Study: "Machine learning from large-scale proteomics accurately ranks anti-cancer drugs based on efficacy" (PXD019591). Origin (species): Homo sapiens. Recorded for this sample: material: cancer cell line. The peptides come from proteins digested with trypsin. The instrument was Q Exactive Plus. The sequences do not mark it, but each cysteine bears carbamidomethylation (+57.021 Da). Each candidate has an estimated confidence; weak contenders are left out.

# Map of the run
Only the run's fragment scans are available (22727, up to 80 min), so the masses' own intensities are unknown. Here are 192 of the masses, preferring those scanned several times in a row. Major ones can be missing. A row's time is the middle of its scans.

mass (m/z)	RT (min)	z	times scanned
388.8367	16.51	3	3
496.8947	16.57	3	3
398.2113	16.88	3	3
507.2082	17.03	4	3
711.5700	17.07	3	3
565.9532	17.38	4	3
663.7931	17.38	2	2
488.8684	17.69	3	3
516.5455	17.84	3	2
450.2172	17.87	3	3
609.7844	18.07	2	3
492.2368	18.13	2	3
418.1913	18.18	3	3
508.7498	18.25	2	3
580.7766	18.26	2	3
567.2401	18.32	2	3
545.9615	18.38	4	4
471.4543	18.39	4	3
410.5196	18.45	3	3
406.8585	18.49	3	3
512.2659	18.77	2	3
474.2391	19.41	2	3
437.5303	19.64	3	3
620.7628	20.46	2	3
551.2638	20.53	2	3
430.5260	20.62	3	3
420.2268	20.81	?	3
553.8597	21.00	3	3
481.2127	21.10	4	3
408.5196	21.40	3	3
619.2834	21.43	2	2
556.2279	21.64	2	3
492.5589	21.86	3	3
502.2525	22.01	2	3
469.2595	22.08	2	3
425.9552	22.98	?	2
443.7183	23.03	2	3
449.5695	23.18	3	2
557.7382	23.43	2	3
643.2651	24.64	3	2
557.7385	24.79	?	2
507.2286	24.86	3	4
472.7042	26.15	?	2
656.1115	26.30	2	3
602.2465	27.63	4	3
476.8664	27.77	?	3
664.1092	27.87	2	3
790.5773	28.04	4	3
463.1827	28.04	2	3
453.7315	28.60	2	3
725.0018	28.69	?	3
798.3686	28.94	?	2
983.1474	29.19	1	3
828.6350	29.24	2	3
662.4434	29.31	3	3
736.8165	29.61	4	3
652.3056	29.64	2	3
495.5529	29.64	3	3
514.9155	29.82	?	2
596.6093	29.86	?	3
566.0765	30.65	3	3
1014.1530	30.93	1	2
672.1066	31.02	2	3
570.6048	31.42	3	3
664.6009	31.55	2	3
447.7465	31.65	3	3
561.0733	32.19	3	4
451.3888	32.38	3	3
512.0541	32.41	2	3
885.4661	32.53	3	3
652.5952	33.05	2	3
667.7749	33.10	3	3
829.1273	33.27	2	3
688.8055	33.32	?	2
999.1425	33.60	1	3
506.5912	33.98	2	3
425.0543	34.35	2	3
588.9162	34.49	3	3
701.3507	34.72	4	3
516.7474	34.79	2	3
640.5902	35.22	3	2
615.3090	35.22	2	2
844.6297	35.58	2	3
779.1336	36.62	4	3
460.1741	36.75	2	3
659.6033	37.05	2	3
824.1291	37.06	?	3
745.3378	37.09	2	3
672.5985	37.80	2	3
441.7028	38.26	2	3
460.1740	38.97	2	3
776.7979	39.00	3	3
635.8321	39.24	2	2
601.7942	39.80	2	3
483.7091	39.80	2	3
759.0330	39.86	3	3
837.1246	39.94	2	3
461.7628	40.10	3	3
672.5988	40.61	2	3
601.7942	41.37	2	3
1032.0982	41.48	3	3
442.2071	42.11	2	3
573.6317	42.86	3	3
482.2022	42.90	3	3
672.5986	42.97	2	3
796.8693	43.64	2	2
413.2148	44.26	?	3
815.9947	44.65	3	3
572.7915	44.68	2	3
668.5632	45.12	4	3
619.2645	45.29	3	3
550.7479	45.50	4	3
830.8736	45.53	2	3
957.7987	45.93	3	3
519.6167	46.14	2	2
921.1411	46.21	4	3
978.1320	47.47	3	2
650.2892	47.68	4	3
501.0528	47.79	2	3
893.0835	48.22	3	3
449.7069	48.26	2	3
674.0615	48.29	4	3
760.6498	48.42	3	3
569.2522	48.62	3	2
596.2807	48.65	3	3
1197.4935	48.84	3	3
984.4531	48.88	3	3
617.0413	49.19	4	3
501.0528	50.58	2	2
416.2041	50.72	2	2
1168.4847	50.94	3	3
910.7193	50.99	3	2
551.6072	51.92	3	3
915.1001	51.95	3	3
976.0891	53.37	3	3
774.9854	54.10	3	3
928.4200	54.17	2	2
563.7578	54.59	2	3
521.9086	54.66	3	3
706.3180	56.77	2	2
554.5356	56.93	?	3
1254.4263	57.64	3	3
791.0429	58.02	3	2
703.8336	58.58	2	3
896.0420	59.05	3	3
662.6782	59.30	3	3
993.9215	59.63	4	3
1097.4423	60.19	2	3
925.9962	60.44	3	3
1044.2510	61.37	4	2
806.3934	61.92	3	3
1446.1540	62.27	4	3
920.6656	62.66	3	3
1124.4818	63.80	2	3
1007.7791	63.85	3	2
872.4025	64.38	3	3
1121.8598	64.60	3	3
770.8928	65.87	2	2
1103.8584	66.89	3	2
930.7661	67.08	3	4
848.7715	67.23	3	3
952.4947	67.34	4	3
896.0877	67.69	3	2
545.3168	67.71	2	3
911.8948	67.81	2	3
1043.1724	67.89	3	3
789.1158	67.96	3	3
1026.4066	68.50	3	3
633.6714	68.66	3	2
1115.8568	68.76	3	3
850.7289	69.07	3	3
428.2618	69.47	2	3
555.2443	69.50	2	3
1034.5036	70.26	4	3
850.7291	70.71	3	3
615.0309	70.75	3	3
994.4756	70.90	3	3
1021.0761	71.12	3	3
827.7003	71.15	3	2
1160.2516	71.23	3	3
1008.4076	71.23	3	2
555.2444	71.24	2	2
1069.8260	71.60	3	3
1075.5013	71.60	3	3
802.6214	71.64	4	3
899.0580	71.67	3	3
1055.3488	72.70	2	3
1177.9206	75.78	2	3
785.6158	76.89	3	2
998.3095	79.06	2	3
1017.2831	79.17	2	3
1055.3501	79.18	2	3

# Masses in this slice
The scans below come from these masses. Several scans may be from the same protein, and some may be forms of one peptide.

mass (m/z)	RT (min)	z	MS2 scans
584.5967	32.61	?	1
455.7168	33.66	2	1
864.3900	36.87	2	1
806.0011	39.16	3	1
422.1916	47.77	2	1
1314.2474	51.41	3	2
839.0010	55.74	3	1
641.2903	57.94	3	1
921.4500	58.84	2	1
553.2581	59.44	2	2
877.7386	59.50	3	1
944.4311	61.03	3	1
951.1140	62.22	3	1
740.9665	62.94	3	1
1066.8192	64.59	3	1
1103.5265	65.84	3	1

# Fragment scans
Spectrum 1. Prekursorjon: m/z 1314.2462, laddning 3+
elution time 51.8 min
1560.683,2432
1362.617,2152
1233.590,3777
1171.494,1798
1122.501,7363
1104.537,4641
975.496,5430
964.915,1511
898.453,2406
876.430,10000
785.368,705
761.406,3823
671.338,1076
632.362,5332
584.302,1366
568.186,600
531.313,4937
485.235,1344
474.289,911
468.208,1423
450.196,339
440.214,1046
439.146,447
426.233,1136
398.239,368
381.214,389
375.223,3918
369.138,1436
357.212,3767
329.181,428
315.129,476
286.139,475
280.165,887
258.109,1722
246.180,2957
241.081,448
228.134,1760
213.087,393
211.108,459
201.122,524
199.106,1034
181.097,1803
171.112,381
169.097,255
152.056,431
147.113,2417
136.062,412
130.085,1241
Best match: VQGEAVSNIQENTQTPTVQEES(+79.97)EEEEVDETGVEVK 95%
Protein: Nascent polypeptide-associated complex subunit alpha (NACA, Q13765)
Ion assignments: y1-17 130.085, y1 147.113, internal AV 171.112, internal TP-18 181.097, internal TP 199.106, internal TV 201.122, b2-17 211.108, b2 228.134, y2 246.180, internal QE 258.109, internal GVE 286.139, internal QGE 315.129, internal TVQ 329.181, y3-18 357.212, y3 375.223, internal PTVQ 426.233, b5-17 468.208, y4 474.289, b5 485.235, y5 531.313, b6 584.302, y6 632.362, b7 671.338, y7 761.406, b8 785.368, y8 876.430, b9 898.453, y9 975.496, y10 1104.537, y20-98^2+ 1122.501, y20^2+ 1171.494, y11 1233.590, y12 1362.617, y14-98 1560.683

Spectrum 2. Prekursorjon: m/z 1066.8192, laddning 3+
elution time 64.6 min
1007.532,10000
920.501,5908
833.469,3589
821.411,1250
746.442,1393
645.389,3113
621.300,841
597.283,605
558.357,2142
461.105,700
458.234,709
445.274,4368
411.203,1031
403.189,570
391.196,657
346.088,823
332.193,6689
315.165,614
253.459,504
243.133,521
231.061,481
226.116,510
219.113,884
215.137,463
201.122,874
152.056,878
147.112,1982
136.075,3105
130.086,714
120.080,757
Best match: FAGYVTSIAATELEDDDDDYSSSTSLLGQK 90%
Protein: Splicing factor 3B subunit 1 (SF3B1, O75533)
Ion assignments: imm F 120.080, y1-17 130.086, imm Y 136.075, y1 147.112, internal VT 201.122, internal EL-28 215.137, b2 219.113, internal DD 231.061, internal EL 243.133, y3-17 315.165, y3 332.193, internal DDD 346.088, internal AGYV 391.196, y4 445.274, y5 558.357, b6-18 621.300, y6 645.389, y7 746.442, b8-18 821.411, y8 833.469, y9 920.501, y10 1007.532

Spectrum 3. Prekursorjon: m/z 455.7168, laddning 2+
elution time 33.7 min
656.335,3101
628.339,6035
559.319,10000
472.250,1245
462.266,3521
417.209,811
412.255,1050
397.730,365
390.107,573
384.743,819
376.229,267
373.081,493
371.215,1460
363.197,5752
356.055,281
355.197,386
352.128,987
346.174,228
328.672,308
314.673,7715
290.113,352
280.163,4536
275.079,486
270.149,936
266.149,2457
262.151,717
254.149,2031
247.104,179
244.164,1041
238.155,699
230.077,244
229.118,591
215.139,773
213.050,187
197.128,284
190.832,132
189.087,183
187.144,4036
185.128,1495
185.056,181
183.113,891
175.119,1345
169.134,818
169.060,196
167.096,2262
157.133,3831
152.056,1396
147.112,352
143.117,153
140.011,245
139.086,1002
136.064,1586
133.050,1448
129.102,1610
Best match: AIS(+79.97)SVEPK 35%
Protein: Envoplakin (EVPL, Q92817), if the peptide is right
Ion assignments: y1-18 129.102, y1 147.112, a2 157.133, b2 185.128, internal VE 229.118, y2 244.164, b3-98 254.149, y5^2+ 280.163, y6-98^2+ 314.673, b3 352.128, y3-18 355.197, y7-98^2+ 371.215, y5 559.319, y6-98 628.339

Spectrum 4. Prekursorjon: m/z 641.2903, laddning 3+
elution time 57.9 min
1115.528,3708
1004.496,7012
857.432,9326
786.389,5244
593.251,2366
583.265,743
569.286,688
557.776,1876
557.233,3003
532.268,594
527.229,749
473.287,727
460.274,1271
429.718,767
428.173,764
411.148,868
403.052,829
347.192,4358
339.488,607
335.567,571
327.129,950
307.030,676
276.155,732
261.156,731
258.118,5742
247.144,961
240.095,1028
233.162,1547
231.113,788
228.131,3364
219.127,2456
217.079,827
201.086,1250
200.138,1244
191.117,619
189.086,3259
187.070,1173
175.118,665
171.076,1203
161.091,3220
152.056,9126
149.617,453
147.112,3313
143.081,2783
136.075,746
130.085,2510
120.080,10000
Best match: STGEAFVQFAS(+79.97)QEIAEK 99%
Protein: Heterogeneous nuclear ribonucleoprotein H (HNRNPH1, P31943) (or a close relative)
Ion assignments: imm F 120.080, y1-17 130.085, y1 147.112, a2 161.091, b2-18 171.076, internal GE 187.070, b2 189.086, internal VQ-28 200.138, internal EA 201.086, internal VQ 228.131, internal FV 247.144, y2 276.155, y3 347.192, b5-18 428.173, y4 460.274, b6 593.251, y7-98 786.389, y8-98 857.432, y9-98 1004.496

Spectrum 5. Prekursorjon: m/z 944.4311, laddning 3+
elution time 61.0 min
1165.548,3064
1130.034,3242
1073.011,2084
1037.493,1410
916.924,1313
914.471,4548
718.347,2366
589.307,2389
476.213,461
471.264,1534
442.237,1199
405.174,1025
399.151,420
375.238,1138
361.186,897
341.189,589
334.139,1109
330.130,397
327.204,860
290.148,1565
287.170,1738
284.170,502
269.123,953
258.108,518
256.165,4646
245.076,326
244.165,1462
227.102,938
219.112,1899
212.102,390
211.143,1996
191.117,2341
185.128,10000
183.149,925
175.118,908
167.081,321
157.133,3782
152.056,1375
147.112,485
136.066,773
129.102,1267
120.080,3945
Best match: LAAFADALEFADEEKES(+79.97)PVEFTGHK 90%
Protein: Polynucleotide 5'-hydroxyl-kinase NOL9 (NOL9, Q5SY16)
Ion assignments: imm F 120.080, y1-18 129.102, y1 147.112, a2 157.133, b2 185.128, internal AF-28 191.117, internal AF 219.112, internal DE 245.076, b3 256.165, internal ADA 258.108, y2 284.170, internal AAF 290.148, internal FAD 334.139, y3 341.189, internal AAFA 361.186, internal AFAD 405.174, y4 442.237, b6 589.307, y6 718.347, y8 914.471, y18-98^2+ 1037.493, b20-98^2+ 1073.011

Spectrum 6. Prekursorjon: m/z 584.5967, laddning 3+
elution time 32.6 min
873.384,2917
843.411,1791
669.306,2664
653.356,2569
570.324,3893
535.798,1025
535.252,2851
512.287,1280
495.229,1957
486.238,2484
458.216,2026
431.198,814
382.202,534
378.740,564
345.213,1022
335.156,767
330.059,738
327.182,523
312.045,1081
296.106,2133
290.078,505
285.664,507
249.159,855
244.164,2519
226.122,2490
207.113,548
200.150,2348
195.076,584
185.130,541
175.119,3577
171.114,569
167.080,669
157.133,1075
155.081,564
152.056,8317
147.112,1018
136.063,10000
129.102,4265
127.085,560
Best match: RWDQTADQT(+79.97)PGATPK 98%
Protein: Splicing factor 3B subunit 1 (SF3B1, O75533)
Ion assignments: y1-18 129.102, y1 147.112, y2 244.164, y6^2+ 285.664, y7-98^2+ 327.182, b5-18^2+ 335.156, y3 345.213, y8-18^2+ 431.198, b3 458.216, y6 570.324, y7-98 653.356, b5-18 669.306, b7 873.384

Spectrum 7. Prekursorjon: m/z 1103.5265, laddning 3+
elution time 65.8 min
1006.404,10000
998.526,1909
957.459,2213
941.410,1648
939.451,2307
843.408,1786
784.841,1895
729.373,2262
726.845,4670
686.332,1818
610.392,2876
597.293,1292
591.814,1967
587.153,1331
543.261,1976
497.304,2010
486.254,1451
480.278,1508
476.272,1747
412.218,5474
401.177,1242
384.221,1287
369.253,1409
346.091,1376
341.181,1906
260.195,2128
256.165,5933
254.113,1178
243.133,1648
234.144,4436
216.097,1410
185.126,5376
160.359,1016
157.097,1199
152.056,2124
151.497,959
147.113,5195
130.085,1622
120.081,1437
Best match: LAALQLMQQNASQLETPSSLENGGPSS(+79.97)LESK 45% / LAALQLMQQNASQLETPSSLENGGPS(+79.97)SLESK 40%
These differ only in where the modification sits.
Protein: Clustered mitochondria protein homolog (CLUH, O75153)
Ion assignments (best match): y1-17 130.085, y1 147.113, b2 185.126, internal SQ 216.097, y2 234.144, internal LE 243.133, b3 256.165, b4 369.253, internal AALQ 384.221, internal QNAS 401.177, y4 476.272, b5-17 480.278, b5 497.304, b6 610.392, y7-98 729.373, y15^2+ 784.841, y9-98 843.408, y9 941.410, y10-98 957.459

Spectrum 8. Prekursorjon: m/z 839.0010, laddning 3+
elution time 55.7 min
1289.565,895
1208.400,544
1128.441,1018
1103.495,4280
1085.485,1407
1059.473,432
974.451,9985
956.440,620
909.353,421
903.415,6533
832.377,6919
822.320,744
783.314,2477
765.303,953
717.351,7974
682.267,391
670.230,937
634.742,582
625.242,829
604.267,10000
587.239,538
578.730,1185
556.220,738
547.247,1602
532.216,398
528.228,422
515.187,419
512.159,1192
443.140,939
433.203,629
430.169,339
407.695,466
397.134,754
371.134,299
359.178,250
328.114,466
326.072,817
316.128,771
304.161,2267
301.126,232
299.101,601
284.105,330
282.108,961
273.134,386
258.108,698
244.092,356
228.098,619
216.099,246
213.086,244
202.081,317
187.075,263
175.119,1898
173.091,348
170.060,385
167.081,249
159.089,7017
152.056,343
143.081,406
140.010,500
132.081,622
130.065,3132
Best match: SAS(+79.97)PDDDLGSSNWEAADLGNEER 80% / S(+79.97)ASPDDDLGSSNWEAADLGNEER 15%
These differ only in where the modification sits.
Protein: Small acidic protein (SMAP, O00193)
Ion assignments (best match): internal AA 143.081, imm W 159.089, y1 175.119, internal SN 202.081, internal PD 213.086, internal NE-28 216.099, b3-98 228.098, internal NE 244.092, internal AAD 258.108, internal NW-28 273.134, internal NW 301.126, y2 304.161, internal WE 316.128, b3 326.072, internal PDD 328.114, y6^2+ 359.178, internal NWE 430.169, y3 433.203, internal PDDD 443.140, y4 547.247, internal PDDDL 556.220, y5-17 587.239, y5 604.267, b7-98 670.230, y6 717.351, b8-98 783.314, y7 832.377, y8 903.415, y9-18 956.440, y9 974.451, y10-18 1085.485, y10 1103.495, b12-98 1128.441, b12-18 1208.400, y11 1289.565

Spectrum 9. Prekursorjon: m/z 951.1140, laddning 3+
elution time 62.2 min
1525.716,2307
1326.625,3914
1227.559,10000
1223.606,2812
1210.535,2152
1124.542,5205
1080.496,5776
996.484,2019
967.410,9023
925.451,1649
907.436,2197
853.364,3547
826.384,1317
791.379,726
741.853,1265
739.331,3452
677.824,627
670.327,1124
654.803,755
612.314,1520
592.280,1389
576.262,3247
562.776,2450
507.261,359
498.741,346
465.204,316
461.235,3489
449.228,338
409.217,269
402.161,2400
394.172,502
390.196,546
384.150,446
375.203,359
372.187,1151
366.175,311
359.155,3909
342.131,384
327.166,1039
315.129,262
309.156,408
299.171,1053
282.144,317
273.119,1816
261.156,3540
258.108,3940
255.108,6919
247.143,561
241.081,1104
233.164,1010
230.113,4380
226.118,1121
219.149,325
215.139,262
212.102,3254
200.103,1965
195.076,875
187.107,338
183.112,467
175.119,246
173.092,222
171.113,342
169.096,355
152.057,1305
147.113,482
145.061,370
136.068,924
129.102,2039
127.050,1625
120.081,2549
Best match: (+43.01)-TQEPTQQHFSVAQVFLNNYDAENK 85%
Protein: Myeloblastin (PRTN3, P24158)
Ion assignments: imm F 120.081, y1-18 129.102, b1 145.061, y1 147.113, internal SV-18 169.096, internal VA 171.113, internal SV 187.107, internal AQ 200.103, internal TQ-18 212.102, internal VF-28 219.149, internal TQ 230.113, internal VF 247.143, b2-18 255.108, internal QE 258.108, y2 261.156, b2 273.119, internal VAQ 299.171, internal PTQ-18 309.156, internal AEN 315.129, internal PTQ 327.166, y3-18 372.187, internal QVF 375.203, b3-18 384.150, y3 390.196, b3 402.161, y4 461.235, y5 576.262, internal PTQQH 592.280, b11-18^2+ 654.803, y6 739.331, y7 853.364, y8 967.410, y9 1080.496, b13 1525.716

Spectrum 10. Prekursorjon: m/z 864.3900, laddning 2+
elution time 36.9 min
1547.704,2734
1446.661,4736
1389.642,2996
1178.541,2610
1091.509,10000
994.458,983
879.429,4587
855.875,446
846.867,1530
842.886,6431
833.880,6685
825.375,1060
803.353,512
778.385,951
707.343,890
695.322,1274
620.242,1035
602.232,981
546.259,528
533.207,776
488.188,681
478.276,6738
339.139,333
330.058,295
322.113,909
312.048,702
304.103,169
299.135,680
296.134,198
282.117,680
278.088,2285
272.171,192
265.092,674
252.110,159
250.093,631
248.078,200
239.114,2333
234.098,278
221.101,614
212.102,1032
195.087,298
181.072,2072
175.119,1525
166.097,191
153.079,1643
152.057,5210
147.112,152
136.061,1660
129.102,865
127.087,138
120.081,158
Best match: (+43.01)-HTGPNSPDTANDGFVR 90%
Protein: Heterogeneous nuclear ribonucleoprotein H (HNRNPH1, P31943) (or a close relative)
Ion assignments: imm F 120.081, a1 153.079, y1 175.119, b1 181.072, internal PN 212.102, b2 282.117, internal PNS 299.135, b3 339.139, y4 478.276, b5-17 533.207, y10^2+ 546.259, b6-17 620.242, y13^2+ 695.322, y6 707.343, y7 778.385, precursor-17^2+ 855.875, y8 879.429, y9 994.458, y10 1091.509, y11 1178.541, y13 1389.642, y14 1446.661, y15 1547.704

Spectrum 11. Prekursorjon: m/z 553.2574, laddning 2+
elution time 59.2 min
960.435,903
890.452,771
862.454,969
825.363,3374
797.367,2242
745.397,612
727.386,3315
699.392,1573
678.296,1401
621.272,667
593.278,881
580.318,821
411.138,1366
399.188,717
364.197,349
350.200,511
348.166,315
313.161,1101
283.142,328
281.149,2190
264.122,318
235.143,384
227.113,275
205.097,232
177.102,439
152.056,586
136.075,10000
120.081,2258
Best match: SRS(+79.97)PLGFYV 95%
Protein: RNA-binding protein 12B (RBM12B, Q8IXT5)
Ion assignments: imm F 120.081, imm Y 136.075, internal GF-28 177.102, internal GF 205.097, b2-17 227.113, y2 281.149, b3-98 313.161, b7-98^2+ 364.197, b3 411.138, b6-98 580.318, a5 593.278, b5 621.272, b6 678.296, b7-98 727.386, a7 797.367, b7 825.363, b8-98 890.452

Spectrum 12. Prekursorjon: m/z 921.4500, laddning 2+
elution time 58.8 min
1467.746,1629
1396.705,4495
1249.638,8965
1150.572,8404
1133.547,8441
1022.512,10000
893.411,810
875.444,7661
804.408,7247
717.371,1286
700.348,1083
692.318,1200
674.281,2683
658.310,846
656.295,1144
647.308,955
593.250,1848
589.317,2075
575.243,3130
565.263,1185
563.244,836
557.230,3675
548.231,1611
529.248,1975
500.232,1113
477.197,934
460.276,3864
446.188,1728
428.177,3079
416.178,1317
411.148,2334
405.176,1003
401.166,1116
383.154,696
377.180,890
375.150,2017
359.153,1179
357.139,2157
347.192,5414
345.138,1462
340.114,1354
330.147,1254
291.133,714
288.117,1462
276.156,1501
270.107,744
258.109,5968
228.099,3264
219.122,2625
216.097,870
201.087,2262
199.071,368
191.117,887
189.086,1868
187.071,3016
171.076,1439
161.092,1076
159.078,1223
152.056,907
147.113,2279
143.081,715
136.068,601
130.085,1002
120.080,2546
Compared with scan 4, this peptide measures about 79.96 Da lighter. Recurring here: scan 4's b2, b6, y1, y2, y3 and y4.
Best match: STGEAFVQFASQEIAEK 99%
Protein: Heterogeneous nuclear ribonucleoprotein H (HNRNPH1, P31943) (or a close relative)
Ion assignments: imm F 120.080, y1-17 130.085, y1 147.113, a2 161.092, b2-18 171.076, internal GE 187.071, b2 189.086, internal EA 201.087, internal SQ 216.097, b3-18 228.099, internal QE 258.109, internal TGE-18 270.107, y2 276.156, internal TGE 288.117, internal SQE 345.138, y3 347.192, b4-18 357.139, internal TGEA 359.153, b4 375.150, internal GEAF 405.176, internal ASQE 416.178, b5-18 428.177, b5 446.188, y4 460.276, a6 565.263, b6-18 575.243, y5 589.317, b6 593.250, b7 692.318, y6-17 700.348, y6 717.371, y7 804.408, y8 875.444, y9 1022.512, y10-17 1133.547, y10 1150.572, y11 1249.638, y12 1396.705, y13 1467.746

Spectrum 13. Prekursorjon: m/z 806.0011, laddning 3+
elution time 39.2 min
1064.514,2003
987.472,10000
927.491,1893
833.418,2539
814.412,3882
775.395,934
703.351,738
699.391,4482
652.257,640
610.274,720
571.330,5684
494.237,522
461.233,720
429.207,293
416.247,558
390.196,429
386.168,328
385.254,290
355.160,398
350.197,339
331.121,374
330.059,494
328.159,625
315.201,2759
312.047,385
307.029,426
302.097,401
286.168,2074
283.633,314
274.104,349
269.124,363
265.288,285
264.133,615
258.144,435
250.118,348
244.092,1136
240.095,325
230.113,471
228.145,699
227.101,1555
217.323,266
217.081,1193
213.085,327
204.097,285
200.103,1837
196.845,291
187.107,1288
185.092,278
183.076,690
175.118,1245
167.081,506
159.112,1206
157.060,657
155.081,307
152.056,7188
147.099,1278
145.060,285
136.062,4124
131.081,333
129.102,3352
Best match: S(+79.97)SSSGGGSSGDEDGLELDGAPGGGKR 30% / SS(+79.97)SSGGGSSGDEDGLELDGAPGGGKR 25% / SSSSGGGS(+79.97)SGDEDGLELDGAPGGGKR 10% / SSSSGGGSS(+79.97)GDEDGLELDGAPGGGKR 10%
These differ only in where the modification sits.
Protein: Protein RCC2 (RCC2, Q9P258), if the peptide is right
Ion assignments (best match): b2-98 157.060, y1 175.118, b3-98 244.092, internal PGGG 269.124, y6^2+ 286.168, internal GDE 302.097, b4-98 331.121, y8^2+ 350.197, y6 571.330, y8 699.391, y9 814.412, y10 927.491

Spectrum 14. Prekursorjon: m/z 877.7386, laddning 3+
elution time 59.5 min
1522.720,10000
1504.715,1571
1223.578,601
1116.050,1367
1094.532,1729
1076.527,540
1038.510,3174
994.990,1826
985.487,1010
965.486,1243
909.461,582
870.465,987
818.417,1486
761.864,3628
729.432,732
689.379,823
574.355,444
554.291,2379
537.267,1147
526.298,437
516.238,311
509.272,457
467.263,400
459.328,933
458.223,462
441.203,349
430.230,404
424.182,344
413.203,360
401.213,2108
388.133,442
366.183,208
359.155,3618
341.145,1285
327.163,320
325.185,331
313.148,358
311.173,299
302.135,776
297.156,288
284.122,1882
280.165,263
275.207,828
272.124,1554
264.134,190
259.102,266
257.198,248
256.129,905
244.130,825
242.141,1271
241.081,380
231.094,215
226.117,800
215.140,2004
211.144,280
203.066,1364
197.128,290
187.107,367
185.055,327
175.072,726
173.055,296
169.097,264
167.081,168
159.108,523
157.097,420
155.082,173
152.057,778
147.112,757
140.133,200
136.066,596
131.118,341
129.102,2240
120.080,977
Best match: DSVGVSGNLS(+79.97)LPTTEEFEDDAIKK 98%
Protein: Caspase-1 (CASP1, P29466)
Ion assignments: imm F 120.080, y1-18 129.102, y1 147.112, internal VG 157.097, internal SV-18 169.097, a2 175.072, b2-18 185.055, internal SV 187.107, b2 203.066, internal LP 211.144, internal SVG-18 226.117, internal SVG 244.130, y2-18 257.198, internal SGN 259.102, y2 275.207, b3-18 284.122, b3 302.135, b4-18 341.145, b4 359.155, a5 430.230, b5 458.223, y4 459.328, y5 574.355, y6 689.379, y13^2+ 761.864, y7 818.417, y16-98^2+ 909.461, y8 965.486, y18-98^2+ 994.990, y19-98^2+ 1038.510, y9-18 1076.527, y9 1094.532, y10 1223.578, y13-18 1504.715, y13 1522.720

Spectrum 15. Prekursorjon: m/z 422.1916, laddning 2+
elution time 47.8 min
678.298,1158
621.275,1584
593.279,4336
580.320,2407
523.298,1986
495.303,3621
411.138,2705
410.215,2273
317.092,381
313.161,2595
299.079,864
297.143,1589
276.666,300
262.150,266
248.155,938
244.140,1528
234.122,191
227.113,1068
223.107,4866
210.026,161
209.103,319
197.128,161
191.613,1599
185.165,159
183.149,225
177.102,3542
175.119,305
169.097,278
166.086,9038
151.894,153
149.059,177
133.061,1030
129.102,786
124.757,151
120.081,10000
Against scan 11, the neutral mass is about 262.13 Da lighter. The peaks in common include that scan's b3, b5 and b6.
Best match: SRS(+79.97)PLGF 99%
Protein: RNA-binding protein 12B (RBM12B, Q8IXT5)
Ion assignments: imm F 120.081, y1 166.086, y2 223.107, b2-17 227.113, b2 244.140, b5-98^2+ 262.150, b3-98 313.161, b4-98 410.215, b3 411.138, b5-98 523.298, b6-98 580.320, a5 593.279, b5 621.275, b6 678.298

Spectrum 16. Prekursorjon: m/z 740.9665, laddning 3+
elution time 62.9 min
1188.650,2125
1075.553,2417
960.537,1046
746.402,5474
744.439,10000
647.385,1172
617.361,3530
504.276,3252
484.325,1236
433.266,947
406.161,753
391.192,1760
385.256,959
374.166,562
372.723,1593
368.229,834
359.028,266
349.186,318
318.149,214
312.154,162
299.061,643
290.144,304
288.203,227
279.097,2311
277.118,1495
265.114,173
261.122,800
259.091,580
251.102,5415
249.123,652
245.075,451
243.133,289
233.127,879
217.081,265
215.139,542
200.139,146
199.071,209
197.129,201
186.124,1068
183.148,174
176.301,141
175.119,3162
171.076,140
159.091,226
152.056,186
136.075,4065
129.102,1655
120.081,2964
Best match: SEAEDEDDEDY(+79.97)VPYVPLR 80% / S(+79.97)EAEDEDDEDYVPYVPLR 10%
These differ only in where the modification sits.
Protein: Probable ATP-dependent RNA helicase DDX41 (DDX41, Q9UJV9)
Ion assignments (best match): imm Y 136.075, y1 175.119, b2-18 199.071, b2 217.081, y2 288.203, y3-17 368.229, y6^2+ 372.723, y3 385.256, y4 484.325, y5 647.385, y6 744.439
Another precursor seems to contribute: DYFEEYGKIDTIEIITDR, charge 3, m/z 740.69; its peaks: b2 279.097, y2 290.144, y3 391.192, y4 504.276, y5 617.361, y6 746.402, y8 960.537, y10 1188.650

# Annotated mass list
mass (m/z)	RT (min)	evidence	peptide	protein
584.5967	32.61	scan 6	RWDQTADQT(+79.97)PGATPK	SF3B1
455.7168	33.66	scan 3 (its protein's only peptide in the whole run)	AIS(+79.97)SVEPK (only a guess)	EVPL, if the peptide is right (rests on one peptide)
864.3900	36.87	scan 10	(+43.01)-HTGPNSPDTANDGFVR	HNRNPH1 (or a close relative)
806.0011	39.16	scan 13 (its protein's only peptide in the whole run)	S(+79.97)SSSGGGSSGDEDGLELDGAPGGGKR (only a guess)	RCC2, if the peptide is right (rests on one peptide)
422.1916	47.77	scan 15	SRS(+79.97)PLGF	RBM12B
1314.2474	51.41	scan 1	VQGEAVSNIQENTQTPTVQEES(+79.97)EEEEVDETGVEVK	NACA
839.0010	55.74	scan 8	SAS(+79.97)PDDDLGSSNWEAADLGNEER (site uncertain)	SMAP
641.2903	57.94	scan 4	STGEAFVQFAS(+79.97)QEIAEK	HNRNPH1 (or a close relative)
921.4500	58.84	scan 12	STGEAFVQFASQEIAEK	HNRNPH1 (or a close relative)
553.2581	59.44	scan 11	SRS(+79.97)PLGFYV	RBM12B
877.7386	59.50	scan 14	DSVGVSGNLS(+79.97)LPTTEEFEDDAIKK	CASP1
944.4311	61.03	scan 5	LAAFADALEFADEEKES(+79.97)PVEFTGHK	NOL9
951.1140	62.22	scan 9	(+43.01)-TQEPTQQHFSVAQVFLNNYDAENK	PRTN3
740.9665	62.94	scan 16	SEAEDEDDEDY(+79.97)VPYVPLR (site uncertain)	DDX41
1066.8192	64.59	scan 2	FAGYVTSIAATELEDDDDDYSSSTSLLGQK	SF3B1
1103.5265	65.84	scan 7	LAALQLMQQNASQLETPSSLENGGPSS(+79.97)LESK (site uncertain)	CLUH

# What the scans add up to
- Scans 2 and 6: 2 peptides of Splicing factor 3B subunit 1 (SF3B1, O75533). These scans cover residues 51-80 and 199-213 of its 1304 residues.
- Scans 4, 10 and 12: 2 peptides of Heterogeneous nuclear ribonucleoprotein H (HNRNPH1, P31943). These scans cover residues 99-114 and 151-167 of its 449 residues. Each could also come from a close relative.
- Scans 11 and 15: 2 peptides of RNA-binding protein 12B (RBM12B, Q8IXT5). These scans cover residues 278-286 of its 1001 residues.